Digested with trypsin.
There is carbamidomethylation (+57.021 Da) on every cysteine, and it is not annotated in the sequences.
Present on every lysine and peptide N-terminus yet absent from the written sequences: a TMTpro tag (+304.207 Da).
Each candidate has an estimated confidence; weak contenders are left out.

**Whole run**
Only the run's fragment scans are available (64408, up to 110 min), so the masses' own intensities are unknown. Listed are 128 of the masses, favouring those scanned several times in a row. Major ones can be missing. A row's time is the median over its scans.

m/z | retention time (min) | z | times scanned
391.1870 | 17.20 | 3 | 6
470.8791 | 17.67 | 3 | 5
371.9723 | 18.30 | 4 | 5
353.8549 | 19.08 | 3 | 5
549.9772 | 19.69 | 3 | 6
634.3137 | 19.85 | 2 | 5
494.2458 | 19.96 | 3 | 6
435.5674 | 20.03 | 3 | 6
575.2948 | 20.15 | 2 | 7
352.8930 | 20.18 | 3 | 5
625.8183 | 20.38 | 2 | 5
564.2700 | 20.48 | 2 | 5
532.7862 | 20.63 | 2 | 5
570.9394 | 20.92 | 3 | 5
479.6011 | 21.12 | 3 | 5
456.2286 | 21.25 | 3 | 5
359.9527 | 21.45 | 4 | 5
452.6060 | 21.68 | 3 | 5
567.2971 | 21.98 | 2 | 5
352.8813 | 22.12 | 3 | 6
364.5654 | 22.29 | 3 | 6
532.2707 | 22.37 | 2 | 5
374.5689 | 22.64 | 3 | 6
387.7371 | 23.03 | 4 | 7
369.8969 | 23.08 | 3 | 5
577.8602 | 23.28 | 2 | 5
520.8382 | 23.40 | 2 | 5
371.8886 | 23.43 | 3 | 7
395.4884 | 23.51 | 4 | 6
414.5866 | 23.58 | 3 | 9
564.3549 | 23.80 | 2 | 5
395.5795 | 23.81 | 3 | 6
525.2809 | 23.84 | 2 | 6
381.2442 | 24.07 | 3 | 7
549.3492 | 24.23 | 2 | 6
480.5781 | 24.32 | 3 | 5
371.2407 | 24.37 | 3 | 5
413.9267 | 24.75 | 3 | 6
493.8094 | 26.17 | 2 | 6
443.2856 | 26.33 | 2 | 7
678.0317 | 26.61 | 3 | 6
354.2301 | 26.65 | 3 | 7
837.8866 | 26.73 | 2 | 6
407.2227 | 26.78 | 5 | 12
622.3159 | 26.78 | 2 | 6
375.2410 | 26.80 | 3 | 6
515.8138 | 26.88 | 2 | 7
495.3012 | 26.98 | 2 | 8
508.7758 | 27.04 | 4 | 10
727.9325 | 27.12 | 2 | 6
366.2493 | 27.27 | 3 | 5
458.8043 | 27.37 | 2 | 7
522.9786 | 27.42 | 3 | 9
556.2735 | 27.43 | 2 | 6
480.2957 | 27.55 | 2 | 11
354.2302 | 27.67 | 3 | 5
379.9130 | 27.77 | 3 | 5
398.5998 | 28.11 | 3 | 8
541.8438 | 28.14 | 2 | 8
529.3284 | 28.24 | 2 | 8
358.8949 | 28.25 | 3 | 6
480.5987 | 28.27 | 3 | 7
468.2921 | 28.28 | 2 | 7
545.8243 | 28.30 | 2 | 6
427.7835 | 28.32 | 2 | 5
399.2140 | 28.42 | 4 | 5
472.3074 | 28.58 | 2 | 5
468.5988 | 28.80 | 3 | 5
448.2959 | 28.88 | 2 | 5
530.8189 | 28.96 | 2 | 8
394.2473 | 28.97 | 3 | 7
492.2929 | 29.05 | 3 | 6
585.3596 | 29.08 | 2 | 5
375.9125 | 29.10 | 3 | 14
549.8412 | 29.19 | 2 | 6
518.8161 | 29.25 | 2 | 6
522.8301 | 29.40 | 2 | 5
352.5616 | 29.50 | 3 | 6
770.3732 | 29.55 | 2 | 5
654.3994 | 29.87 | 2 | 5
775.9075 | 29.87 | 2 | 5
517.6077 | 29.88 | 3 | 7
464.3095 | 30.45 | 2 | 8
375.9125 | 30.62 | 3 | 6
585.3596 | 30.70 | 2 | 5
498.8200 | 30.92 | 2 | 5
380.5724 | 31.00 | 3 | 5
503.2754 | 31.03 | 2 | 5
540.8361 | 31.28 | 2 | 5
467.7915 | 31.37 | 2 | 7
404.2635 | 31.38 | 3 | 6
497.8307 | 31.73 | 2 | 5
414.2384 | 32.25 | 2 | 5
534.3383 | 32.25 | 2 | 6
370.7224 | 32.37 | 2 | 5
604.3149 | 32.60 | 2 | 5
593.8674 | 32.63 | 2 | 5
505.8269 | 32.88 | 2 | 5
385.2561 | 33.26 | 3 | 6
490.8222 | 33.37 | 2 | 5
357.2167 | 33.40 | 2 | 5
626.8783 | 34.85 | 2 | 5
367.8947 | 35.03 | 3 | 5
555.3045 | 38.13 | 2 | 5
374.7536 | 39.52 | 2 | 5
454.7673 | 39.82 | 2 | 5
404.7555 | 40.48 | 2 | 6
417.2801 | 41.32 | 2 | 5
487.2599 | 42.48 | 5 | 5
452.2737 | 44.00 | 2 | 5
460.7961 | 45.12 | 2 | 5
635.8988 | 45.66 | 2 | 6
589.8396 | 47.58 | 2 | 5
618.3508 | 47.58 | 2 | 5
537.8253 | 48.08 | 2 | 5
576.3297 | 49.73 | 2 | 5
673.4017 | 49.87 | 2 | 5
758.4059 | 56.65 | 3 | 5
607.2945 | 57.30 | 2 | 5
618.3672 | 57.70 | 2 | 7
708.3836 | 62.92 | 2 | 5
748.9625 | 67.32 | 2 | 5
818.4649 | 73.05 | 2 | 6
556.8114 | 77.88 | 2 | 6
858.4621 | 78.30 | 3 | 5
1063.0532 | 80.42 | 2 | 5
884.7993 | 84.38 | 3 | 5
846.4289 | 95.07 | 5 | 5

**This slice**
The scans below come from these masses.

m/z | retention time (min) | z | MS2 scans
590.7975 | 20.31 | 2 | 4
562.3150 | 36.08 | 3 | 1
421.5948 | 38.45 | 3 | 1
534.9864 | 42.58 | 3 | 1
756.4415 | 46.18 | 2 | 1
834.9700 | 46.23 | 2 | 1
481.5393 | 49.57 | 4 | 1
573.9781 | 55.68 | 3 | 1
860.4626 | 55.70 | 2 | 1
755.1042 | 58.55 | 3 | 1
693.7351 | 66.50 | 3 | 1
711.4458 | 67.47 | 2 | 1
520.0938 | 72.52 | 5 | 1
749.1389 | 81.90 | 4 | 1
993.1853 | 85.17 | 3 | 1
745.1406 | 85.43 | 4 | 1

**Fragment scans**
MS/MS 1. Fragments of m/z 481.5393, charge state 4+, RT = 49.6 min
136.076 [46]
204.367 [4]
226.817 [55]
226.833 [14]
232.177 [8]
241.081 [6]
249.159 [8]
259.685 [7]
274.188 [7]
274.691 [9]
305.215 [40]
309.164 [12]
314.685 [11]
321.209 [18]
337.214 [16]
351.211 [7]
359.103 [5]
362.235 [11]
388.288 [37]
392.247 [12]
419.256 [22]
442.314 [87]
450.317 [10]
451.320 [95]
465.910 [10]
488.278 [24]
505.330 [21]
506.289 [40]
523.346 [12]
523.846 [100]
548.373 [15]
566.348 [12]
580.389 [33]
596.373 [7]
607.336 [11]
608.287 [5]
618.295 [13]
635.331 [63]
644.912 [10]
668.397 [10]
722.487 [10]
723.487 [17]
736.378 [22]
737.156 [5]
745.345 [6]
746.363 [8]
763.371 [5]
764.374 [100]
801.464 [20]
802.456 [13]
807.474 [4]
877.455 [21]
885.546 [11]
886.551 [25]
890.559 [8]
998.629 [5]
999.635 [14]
Plausible peptides:
1. GGSEELYKK - high, 99%
Fragment assignments: 136.076 immonium Y; 305.215 cleaved tag; 362.235 b1+; 419.256 b2+; 442.314 y2++; 451.320 y1+; 488.278 b3-H2O+; 506.289 b3+; 523.846 y3++; 580.389 y4++; 596.373 internal YK; 607.336 a4+; 635.331 b4+; 644.912 y5++; 736.378 a5+; 746.363 b5-H2O+; 764.374 b5+; 877.455 b6+

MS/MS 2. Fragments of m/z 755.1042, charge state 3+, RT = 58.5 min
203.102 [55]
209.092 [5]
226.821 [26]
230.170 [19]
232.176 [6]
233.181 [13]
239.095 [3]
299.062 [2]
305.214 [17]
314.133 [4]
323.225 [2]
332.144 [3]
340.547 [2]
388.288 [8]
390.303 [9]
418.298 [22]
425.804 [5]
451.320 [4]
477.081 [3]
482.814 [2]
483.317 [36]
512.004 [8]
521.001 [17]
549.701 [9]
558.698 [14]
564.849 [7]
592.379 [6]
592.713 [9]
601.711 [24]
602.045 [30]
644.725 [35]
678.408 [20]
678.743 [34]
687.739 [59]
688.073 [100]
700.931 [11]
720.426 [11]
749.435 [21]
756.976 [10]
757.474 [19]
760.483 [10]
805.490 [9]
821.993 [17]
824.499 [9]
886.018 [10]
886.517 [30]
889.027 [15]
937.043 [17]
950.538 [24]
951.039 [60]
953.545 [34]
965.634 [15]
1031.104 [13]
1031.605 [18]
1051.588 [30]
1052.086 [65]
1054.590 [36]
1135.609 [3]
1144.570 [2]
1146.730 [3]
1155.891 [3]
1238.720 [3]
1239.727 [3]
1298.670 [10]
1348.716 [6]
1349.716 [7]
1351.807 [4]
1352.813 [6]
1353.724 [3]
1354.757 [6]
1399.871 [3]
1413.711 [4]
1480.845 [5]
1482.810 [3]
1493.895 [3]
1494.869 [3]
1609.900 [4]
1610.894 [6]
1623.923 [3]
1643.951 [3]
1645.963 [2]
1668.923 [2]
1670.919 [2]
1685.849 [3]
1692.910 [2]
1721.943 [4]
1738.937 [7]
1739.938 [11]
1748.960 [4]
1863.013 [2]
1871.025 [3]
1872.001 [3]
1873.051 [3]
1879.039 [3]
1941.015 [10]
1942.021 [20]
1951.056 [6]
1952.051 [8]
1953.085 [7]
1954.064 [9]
Plausible peptides:
1. IKDYKIEEEPS - high, 99%
Fragment assignments: 203.102 y2+; 305.214 cleaved tag; 314.133 y3-H2O+; 332.144 y3+; 390.303 a1+; 418.298 b1+; 425.804 b2++; 483.317 b3++; 564.849 b4++; 749.435 parent-NH3+++; 965.634 b3+; 1031.104 b9++; 1031.605 b9++ isotope; 1135.609 y7+; 1298.670 y8+; 1413.711 y9+

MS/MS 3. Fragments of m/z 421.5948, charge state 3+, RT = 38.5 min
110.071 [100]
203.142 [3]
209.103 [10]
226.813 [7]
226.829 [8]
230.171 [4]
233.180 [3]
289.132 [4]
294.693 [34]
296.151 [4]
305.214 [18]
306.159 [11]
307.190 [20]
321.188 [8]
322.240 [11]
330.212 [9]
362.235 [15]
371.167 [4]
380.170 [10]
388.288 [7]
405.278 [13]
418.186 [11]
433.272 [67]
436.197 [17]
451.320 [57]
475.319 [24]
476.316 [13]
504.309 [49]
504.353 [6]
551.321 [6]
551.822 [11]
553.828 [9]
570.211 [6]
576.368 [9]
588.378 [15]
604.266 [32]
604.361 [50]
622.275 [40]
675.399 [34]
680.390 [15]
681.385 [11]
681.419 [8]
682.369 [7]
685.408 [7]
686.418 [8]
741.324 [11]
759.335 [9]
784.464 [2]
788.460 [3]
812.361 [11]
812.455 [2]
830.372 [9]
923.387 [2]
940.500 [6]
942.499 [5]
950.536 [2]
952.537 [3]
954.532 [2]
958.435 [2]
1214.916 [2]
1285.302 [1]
Plausible peptides: none found

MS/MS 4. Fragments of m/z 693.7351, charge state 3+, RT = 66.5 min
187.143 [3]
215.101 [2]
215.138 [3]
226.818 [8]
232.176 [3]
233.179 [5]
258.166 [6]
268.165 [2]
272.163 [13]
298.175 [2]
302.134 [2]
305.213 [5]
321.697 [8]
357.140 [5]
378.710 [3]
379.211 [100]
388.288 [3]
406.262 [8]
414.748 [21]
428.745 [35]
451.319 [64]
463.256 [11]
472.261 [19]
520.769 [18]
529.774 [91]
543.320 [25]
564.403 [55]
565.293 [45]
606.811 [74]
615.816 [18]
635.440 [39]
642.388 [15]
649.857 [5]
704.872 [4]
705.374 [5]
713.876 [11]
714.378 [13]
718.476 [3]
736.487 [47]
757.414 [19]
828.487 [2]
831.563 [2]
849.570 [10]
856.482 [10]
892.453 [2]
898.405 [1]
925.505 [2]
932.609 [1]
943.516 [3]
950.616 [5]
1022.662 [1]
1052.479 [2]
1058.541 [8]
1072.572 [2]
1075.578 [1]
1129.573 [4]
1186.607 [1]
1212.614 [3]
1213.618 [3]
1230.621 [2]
Plausible peptides:
1. THVDVSDATLTALK - high, 99%
Fragment assignments: 187.143 internal TL-CO; 215.101 internal VD; 215.138 internal TL; 272.163 b2++; 302.134 internal DVS; 305.213 cleaved tag; 321.697 b3++; 379.211 b4++; 406.262 b1+; 428.745 b5++; 451.319 y1+; 463.256 b6-H2O++; 472.261 b6++; 520.769 b7-H2O++; 529.774 b7++; 543.320 b2+; 564.403 y2+; 565.293 b8++; 606.811 b9-H2O++; 615.816 b9++; 635.440 y3+; 642.388 b3+; 713.876 b11-H2O++; 714.378 b11-H2O++ isotope; 718.476 y4-H2O+; 736.487 y4+; 757.414 b4+; 828.487 a5+; 831.563 y5-H2O+; 849.570 y5+; 856.482 b5+; 925.505 b6-H2O+; 932.609 y6-H2O+; 943.516 b6+; 950.616 y6+; 1058.541 b7+; 1129.573 b8+; 1212.614 b9-H2O+; 1213.618 b9-H2O+ isotope; 1230.621 b9+

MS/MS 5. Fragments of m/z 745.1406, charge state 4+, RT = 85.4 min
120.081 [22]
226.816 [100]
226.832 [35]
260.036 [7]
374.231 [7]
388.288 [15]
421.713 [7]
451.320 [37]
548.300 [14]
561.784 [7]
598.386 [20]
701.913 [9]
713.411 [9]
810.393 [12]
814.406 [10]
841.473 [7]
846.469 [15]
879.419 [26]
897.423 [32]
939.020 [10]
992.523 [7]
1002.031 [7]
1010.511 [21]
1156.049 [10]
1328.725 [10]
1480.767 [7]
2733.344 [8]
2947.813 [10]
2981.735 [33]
Plausible peptides:
1. AGDFDSLFEASMKEQDFK - high, 99%
Fragment assignments: 120.081 immonium F; 451.320 y1+; 548.300 b3+; 598.386 y2+; 701.913 y6++; 713.411 y3+; 810.393 b5+; 841.473 y4+; 846.469 y9++; 879.419 b6-H2O+; 897.423 b6+; 1010.511 b7+

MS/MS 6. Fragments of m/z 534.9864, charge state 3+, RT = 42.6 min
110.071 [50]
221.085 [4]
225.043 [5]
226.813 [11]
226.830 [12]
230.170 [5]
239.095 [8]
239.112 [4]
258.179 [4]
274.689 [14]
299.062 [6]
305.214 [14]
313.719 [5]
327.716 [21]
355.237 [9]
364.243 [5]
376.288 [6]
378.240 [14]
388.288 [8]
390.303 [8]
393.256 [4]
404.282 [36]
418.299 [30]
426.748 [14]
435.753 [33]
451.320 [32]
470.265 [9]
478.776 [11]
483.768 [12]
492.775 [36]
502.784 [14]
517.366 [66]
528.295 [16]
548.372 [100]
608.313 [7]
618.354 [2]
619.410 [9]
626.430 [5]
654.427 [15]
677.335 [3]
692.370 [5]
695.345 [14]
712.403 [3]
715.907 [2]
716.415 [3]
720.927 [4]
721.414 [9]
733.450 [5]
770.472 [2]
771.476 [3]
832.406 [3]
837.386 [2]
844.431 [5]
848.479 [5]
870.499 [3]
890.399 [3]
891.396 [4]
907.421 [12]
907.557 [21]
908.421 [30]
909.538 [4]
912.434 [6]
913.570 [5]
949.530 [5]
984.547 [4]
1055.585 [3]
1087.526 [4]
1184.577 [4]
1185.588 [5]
Plausible peptides:
1. VIHTDNAPK - high, 99%
Fragment assignments: 110.071 immonium H; 239.112 internal HT; 274.689 y2++; 305.214 cleaved tag; 327.716 b3++; 376.288 a1+; 378.240 b4++; 404.282 b1+; 426.748 b5-H2O++; 435.753 b5++; 451.320 y1+; 483.768 b6-H2O++; 492.775 b6++; 517.366 b2+; 528.295 b7++; 548.372 y2+; 619.410 y3+; 626.430 a3+; 654.427 b3+; 733.450 y4+; 848.479 y5+; 870.499 b5+; 949.530 y6+; 984.547 b6+; 1055.585 b7+

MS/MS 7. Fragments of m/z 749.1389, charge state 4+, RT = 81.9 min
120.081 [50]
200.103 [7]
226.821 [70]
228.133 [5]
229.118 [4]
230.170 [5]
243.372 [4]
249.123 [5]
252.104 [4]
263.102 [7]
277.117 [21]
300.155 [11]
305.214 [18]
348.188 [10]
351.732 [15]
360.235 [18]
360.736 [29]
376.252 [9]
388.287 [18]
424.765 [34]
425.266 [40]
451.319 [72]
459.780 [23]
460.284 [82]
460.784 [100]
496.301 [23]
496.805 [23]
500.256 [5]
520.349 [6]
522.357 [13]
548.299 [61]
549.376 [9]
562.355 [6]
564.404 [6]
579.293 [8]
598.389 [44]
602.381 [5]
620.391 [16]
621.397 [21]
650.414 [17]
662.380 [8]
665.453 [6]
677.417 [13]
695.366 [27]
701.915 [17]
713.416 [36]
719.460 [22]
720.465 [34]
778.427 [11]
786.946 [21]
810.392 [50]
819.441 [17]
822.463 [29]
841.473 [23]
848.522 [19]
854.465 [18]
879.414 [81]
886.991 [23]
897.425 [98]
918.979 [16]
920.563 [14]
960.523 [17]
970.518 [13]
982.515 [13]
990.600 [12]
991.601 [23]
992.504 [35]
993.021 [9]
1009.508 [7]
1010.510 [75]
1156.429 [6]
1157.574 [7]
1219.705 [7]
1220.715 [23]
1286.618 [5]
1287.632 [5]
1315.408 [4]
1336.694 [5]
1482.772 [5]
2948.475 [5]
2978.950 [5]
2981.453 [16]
Against scan 5, this peptide measures about 15.99 Da heavier. The peaks in common include that scan's b5+, b6+, b7+, y1+, y2+, y3+, y4+ and y6++. Shifted by that mass, divided by the ion's charge: that scan's y9++ to 854.465.
Plausible peptides:
1. AGDFDSLFEASM(ox)KEQDFK - high, 99%
Fragment assignments: 120.081 immonium F; 249.123 internal FE-CO; 263.102 internal DF; 277.117 internal FE; 305.214 cleaved tag; 348.188 internal SLF; 376.252 b1+; 451.319 y1+; 548.299 b3+; 562.355 internal KE; 598.389 y2+; 695.366 b4+; 701.915 y6++; 713.416 y3+; 810.392 b5+; 822.463 y9-CH4SO++; 841.473 y4+; 854.465 y9++; 879.414 b6-H2O+; 886.991 y10-CH4SO++; 897.425 b6+; 918.979 y10++; 970.518 y5+; 982.515 a7+; 1010.510 b7+; 1157.574 b8+; 1286.618 b9+; 1287.632 b9+ isotope

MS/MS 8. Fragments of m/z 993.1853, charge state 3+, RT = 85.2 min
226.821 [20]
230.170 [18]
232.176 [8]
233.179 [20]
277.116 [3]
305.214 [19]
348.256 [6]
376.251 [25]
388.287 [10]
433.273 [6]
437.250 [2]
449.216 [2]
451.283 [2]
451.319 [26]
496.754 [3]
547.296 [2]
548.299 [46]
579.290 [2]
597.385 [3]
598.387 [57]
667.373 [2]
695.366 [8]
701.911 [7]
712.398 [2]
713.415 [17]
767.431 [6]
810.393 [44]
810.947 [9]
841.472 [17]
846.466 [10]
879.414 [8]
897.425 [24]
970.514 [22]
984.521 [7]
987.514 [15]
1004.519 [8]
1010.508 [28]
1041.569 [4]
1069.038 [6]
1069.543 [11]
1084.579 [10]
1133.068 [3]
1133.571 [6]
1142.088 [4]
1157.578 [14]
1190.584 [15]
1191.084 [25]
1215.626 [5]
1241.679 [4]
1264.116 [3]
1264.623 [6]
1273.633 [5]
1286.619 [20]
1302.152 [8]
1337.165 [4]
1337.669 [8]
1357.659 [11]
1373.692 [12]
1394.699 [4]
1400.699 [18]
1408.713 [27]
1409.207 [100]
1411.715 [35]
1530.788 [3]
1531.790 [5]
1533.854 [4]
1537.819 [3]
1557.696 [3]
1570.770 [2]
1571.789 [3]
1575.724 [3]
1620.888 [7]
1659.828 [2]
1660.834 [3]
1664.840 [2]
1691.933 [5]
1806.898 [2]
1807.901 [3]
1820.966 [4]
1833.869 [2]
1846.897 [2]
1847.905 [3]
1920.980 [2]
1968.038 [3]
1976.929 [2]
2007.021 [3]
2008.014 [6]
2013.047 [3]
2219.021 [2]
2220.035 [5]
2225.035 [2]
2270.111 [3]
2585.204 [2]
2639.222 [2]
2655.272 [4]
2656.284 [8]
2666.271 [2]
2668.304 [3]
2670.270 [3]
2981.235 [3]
The same neutral mass as scan 5, at another charge and at about the same time. Shared peaks include that scan's b6+, b7+, y1+, y2+, y3+, y4+, y6++ and y9++.
Plausible peptides:
1. AGDFDSLFEASMKEQDFK - high, 99%
Fragment assignments: 277.116 internal FE; 305.214 cleaved tag; 348.256 a1+; 376.251 b1+; 433.273 b2+; 451.319 y1+; 548.299 b3+; 598.387 y2+; 667.373 a4+; 695.366 b4+; 701.911 y6++; 713.415 y3+; 767.431 y7++; 810.393 b5+; 810.947 y8++; 841.472 y4+; 846.466 y9++; 879.414 b6-H2O+; 897.425 b6+; 970.514 y5+; 984.521 y11++; 987.514 parent-NH3+++; 1004.519 b13++; 1010.508 b7+; 1069.038 b14++; 1069.543 b14++ isotope; 1084.579 y13++; 1133.068 b15++; 1133.571 y14-NH3++; 1142.088 y14++; 1157.578 b8+; 1190.584 b16++; 1191.084 b16++ isotope; 1215.626 y15++; 1264.116 b17++; 1264.623 y16-NH3++; 1286.619 b9+; 1357.659 b10+; 1533.854 y7+; 1575.724 b12+; 1620.888 y8+; 1691.933 y9+; 1820.966 y10+; 1968.038 y11+; 2008.014 b13+

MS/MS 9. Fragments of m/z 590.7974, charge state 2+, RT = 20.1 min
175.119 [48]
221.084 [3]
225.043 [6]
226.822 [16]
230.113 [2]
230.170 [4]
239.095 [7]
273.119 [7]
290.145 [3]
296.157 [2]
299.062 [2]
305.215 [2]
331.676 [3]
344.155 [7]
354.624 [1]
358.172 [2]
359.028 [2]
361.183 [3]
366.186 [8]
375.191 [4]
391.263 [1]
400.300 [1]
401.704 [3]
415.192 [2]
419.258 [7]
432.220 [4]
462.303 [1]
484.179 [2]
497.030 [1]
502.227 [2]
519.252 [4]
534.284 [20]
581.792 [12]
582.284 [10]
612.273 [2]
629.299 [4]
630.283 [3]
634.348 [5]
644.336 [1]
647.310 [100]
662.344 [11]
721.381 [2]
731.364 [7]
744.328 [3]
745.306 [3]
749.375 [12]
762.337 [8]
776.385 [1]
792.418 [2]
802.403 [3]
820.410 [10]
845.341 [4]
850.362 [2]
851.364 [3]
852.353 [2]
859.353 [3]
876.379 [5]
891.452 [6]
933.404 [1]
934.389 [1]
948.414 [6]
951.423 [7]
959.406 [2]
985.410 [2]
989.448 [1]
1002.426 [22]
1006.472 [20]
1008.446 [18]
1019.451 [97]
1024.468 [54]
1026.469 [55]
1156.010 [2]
Plausible peptides:
1. NDGASAADR - high, 99%
Fragment assignments: 175.119 y1+; 230.113 internal ASA; 273.119 y2-NH3+; 290.145 y2+; 305.215 cleaved tag; 344.155 y3-NH3+; 361.183 y3+; 391.263 a1+; 415.192 y4-NH3+; 419.258 b1+; 432.220 y4+; 502.227 y5-NH3+; 519.252 y5+; 534.284 b2+; 581.792 parent-H2O++; 582.284 parent-NH3++; 629.299 y7-H2O+; 630.283 y7-NH3+; 634.348 a4+; 644.336 b4-H2O+; 647.310 y7+; 662.344 b4+; 721.381 a5+; 731.364 b5-H2O+; 744.328 y8-H2O+; 745.306 y8-NH3+; 749.375 b5+; 762.337 y8+; 792.418 a6+; 802.403 b6-H2O+; 820.410 b6+; 891.452 b7+; 989.448 b8-NH3+; 1006.472 b8+

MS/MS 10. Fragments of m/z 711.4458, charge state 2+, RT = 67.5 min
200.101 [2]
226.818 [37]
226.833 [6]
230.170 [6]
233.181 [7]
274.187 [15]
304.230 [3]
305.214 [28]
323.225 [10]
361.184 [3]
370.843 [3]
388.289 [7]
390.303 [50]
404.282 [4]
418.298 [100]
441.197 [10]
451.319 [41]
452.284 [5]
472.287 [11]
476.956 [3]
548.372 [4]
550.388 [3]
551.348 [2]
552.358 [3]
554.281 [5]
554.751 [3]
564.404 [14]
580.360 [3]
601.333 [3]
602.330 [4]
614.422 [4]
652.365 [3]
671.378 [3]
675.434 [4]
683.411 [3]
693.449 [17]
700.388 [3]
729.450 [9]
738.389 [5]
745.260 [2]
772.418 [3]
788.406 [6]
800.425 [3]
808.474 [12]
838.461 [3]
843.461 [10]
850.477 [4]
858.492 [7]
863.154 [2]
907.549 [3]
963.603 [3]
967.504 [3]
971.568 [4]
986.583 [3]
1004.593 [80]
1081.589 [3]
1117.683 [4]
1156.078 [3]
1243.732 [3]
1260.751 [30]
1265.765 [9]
Plausible peptides:
1. IPVDEIK - high, 99%
Fragment assignments: 305.214 cleaved tag; 390.303 a1+; 418.298 b1+; 441.197 internal PVDE; 451.319 y1+; 554.281 internal PVDEI; 564.404 y2+; 614.422 b3+; 675.434 y3-H2O+; 693.449 y3+; 729.450 b4+; 808.474 y4+; 858.492 b5+; 907.549 y5+; 971.568 b6+; 986.583 y6-H2O+; 1004.593 y6+

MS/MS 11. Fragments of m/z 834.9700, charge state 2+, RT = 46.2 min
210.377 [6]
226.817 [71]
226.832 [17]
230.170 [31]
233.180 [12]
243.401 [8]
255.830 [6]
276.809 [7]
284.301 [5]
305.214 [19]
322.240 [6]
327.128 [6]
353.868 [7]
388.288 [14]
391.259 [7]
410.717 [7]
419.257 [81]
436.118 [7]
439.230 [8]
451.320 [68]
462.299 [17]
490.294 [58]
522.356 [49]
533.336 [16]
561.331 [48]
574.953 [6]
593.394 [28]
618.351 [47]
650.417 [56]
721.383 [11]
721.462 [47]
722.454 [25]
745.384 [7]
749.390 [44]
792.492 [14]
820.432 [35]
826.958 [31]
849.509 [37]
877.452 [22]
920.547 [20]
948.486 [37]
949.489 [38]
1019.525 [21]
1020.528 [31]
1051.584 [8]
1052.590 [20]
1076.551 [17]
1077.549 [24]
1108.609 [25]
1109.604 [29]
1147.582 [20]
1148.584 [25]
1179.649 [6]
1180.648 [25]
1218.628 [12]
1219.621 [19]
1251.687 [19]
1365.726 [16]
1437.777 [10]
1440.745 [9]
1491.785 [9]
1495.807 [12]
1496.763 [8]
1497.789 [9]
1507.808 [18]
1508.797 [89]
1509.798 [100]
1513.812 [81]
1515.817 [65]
Plausible peptides:
1. NAAGMAGAAGAAK - high, 99%
Fragment assignments: 305.214 cleaved tag; 391.259 a1+; 419.257 b1+; 451.320 y1+; 462.299 a2+; 490.294 b2+; 522.356 y2+; 533.336 a3+; 561.331 b3+; 593.394 y3+; 618.351 b4+; 650.417 y4+; 749.390 b5+; 792.492 y6+; 820.432 b6+; 849.509 y7+; 877.452 b7+; 920.547 y8+; 948.486 b8+; 949.489 b8+ isotope; 1019.525 b9+; 1051.584 y9+; 1076.551 b10+; 1108.609 y10+; 1109.604 y10+ isotope; 1147.582 b11+; 1148.584 b11+ isotope; 1179.649 y11+; 1218.628 b12+

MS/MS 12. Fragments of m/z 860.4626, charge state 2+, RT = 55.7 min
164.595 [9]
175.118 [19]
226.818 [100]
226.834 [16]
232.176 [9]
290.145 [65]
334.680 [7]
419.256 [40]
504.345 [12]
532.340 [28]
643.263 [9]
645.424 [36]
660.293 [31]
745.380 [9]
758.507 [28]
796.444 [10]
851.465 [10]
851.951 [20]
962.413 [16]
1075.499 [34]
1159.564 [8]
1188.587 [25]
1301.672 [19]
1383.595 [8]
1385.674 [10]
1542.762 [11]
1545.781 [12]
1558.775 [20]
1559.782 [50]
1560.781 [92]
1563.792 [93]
Plausible peptides:
1. NIILSSQPGTDDR - high, 99%
Fragment assignments: 175.118 y1+; 290.145 y2+; 419.256 b1+; 504.345 a2+; 532.340 b2+; 643.263 y6-NH3+; 645.424 b3+; 660.293 y6+; 758.507 b4+; 851.951 parent-NH3++; 962.413 y9+; 1075.499 y10+; 1188.587 y11+; 1301.672 y12+

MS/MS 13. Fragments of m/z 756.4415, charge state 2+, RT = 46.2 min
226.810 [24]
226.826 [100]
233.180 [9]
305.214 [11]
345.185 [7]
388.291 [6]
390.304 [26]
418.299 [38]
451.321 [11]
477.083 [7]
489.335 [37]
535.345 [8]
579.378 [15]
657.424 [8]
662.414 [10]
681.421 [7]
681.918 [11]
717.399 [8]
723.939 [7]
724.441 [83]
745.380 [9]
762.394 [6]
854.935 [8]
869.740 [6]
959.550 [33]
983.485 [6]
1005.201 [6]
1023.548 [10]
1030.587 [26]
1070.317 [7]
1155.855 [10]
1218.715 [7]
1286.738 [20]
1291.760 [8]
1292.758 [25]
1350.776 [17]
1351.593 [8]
Plausible peptides:
1. IAPAEM(ox)QK - high, 99%
Fragment assignments: 305.214 cleaved tag; 390.304 a1+; 418.299 b1+; 451.321 y1+; 489.335 b2+; 579.378 y2+; 657.424 b4+; 662.414 y3-CH4SO+; 724.441 parent-CH4SO++; 959.550 y6-CH4SO+; 1023.548 y6+; 1030.587 y7-CH4SO+

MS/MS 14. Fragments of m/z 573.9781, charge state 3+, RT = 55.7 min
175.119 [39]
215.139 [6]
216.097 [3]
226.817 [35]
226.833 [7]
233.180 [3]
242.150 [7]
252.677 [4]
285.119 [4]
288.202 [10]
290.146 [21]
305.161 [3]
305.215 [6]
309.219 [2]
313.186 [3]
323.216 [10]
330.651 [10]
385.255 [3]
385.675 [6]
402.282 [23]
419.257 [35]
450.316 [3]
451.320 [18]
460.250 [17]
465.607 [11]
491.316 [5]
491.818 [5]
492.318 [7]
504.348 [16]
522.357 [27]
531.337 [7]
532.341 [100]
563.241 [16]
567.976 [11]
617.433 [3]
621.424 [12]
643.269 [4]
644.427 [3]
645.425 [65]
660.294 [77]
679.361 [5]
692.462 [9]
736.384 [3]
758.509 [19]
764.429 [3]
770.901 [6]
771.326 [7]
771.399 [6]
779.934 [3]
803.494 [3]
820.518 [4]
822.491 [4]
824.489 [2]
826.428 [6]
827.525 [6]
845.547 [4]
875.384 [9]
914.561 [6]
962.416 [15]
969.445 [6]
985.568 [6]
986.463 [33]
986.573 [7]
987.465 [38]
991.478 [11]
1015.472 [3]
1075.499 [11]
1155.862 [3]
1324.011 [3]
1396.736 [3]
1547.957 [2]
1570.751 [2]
The same neutral mass as scan 12, in a different charge state and at about the same time. The peaks in common include scan 12's b2+, b3+, b4+, y1+, y2+, y6+, y9+ and y10+.
Plausible peptides:
1. NIILSSQPGTDDR - high, 99%
Fragment assignments: 175.119 y1+; 216.097 internal SQ; 290.146 y2+; 305.215 cleaved tag; 330.651 y6++; 385.675 y7-H2O++; 419.257 b1+; 504.348 a2+; 532.341 b2+; 563.241 y5+; 567.976 parent-H2O+++; 617.433 a3+; 643.269 y6-NH3+; 645.425 b3+; 660.294 y6+; 758.509 b4+; 771.326 y7-NH3+; 827.525 b5-H2O+; 845.547 b5+; 875.384 y8+; 914.561 b6-H2O+; 962.416 y9+; 1075.499 y10+

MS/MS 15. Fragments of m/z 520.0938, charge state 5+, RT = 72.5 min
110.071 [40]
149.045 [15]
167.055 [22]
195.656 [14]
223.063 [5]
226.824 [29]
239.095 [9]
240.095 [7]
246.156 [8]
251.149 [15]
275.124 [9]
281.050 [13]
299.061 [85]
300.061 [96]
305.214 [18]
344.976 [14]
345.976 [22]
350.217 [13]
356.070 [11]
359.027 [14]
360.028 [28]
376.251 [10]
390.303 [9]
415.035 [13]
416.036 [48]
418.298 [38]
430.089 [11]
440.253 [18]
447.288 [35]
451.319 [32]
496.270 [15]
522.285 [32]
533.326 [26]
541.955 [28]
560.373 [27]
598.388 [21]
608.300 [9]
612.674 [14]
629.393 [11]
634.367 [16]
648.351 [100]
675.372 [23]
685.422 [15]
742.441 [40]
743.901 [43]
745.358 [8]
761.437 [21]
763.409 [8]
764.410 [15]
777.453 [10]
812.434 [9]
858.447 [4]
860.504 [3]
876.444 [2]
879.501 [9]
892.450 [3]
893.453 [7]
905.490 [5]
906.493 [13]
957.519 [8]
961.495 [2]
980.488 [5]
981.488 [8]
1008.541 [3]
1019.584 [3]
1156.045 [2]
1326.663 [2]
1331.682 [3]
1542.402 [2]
Plausible peptides:
1. IDDIVLHHVEIEHGSFK - high, 99%
Fragment assignments: 110.071 immonium H; 305.214 cleaved tag; 350.217 internal VLH; 390.303 a1+; 418.298 b1+; 440.253 y5++; 451.319 y1+; 496.270 y10+++; 533.326 b2+; 541.955 y11+++; 598.388 y2+; 612.674 y13+++; 648.351 b3+; 675.372 y9++; 685.422 y3+; 742.441 y4+; 743.901 y10++; 761.437 b4+; 812.434 y11++; 860.504 b5+; 879.501 y5+; 1008.541 y6+

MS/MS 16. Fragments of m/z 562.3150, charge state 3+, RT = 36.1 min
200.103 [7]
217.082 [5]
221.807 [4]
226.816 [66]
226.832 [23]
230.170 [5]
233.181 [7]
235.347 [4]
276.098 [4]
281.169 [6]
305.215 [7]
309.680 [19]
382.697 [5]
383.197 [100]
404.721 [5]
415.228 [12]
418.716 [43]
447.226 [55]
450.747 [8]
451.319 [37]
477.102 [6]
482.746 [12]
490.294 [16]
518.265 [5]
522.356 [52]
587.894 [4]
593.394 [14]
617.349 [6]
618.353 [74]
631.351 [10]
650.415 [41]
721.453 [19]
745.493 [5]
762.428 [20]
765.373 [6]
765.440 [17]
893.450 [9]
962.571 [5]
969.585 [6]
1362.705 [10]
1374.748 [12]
Against scan 11, this peptide measures about 16.00 Da heavier. Recurring here: that scan's b2+, b4+, y1+, y2+, y3+ and y4+. Moved by the same mass: scan 11's b7+ to 893.450.
Plausible peptides:
1. NAAGM(ox)AGAAGAAK - high, 99%
Fragment assignments: 200.103 internal AAG; 305.215 cleaved tag; 451.319 y1+; 490.294 b2+; 522.356 y2+; 593.394 y3+; 618.353 b4+; 650.415 y4+; 721.453 y5+; 893.450 b7+

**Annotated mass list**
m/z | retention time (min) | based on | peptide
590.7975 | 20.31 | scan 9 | NDGASAADR
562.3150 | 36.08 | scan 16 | NAAGM(ox)AGAAGAAK
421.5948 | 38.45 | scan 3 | unlabelled
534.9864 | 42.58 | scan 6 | VIHTDNAPK
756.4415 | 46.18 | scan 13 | IAPAEM(ox)QK
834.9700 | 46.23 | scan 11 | NAAGMAGAAGAAK
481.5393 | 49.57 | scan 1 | GGSEELYKK
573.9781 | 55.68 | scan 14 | NIILSSQPGTDDR
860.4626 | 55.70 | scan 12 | NIILSSQPGTDDR
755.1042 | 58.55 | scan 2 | IKDYKIEEEPS
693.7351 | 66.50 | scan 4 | THVDVSDATLTALK
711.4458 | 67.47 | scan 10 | IPVDEIK
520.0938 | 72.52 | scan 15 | IDDIVLHHVEIEHGSFK
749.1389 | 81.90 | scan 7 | AGDFDSLFEASM(ox)KEQDFK
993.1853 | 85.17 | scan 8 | AGDFDSLFEASMKEQDFK
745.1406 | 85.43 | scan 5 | AGDFDSLFEASMKEQDFK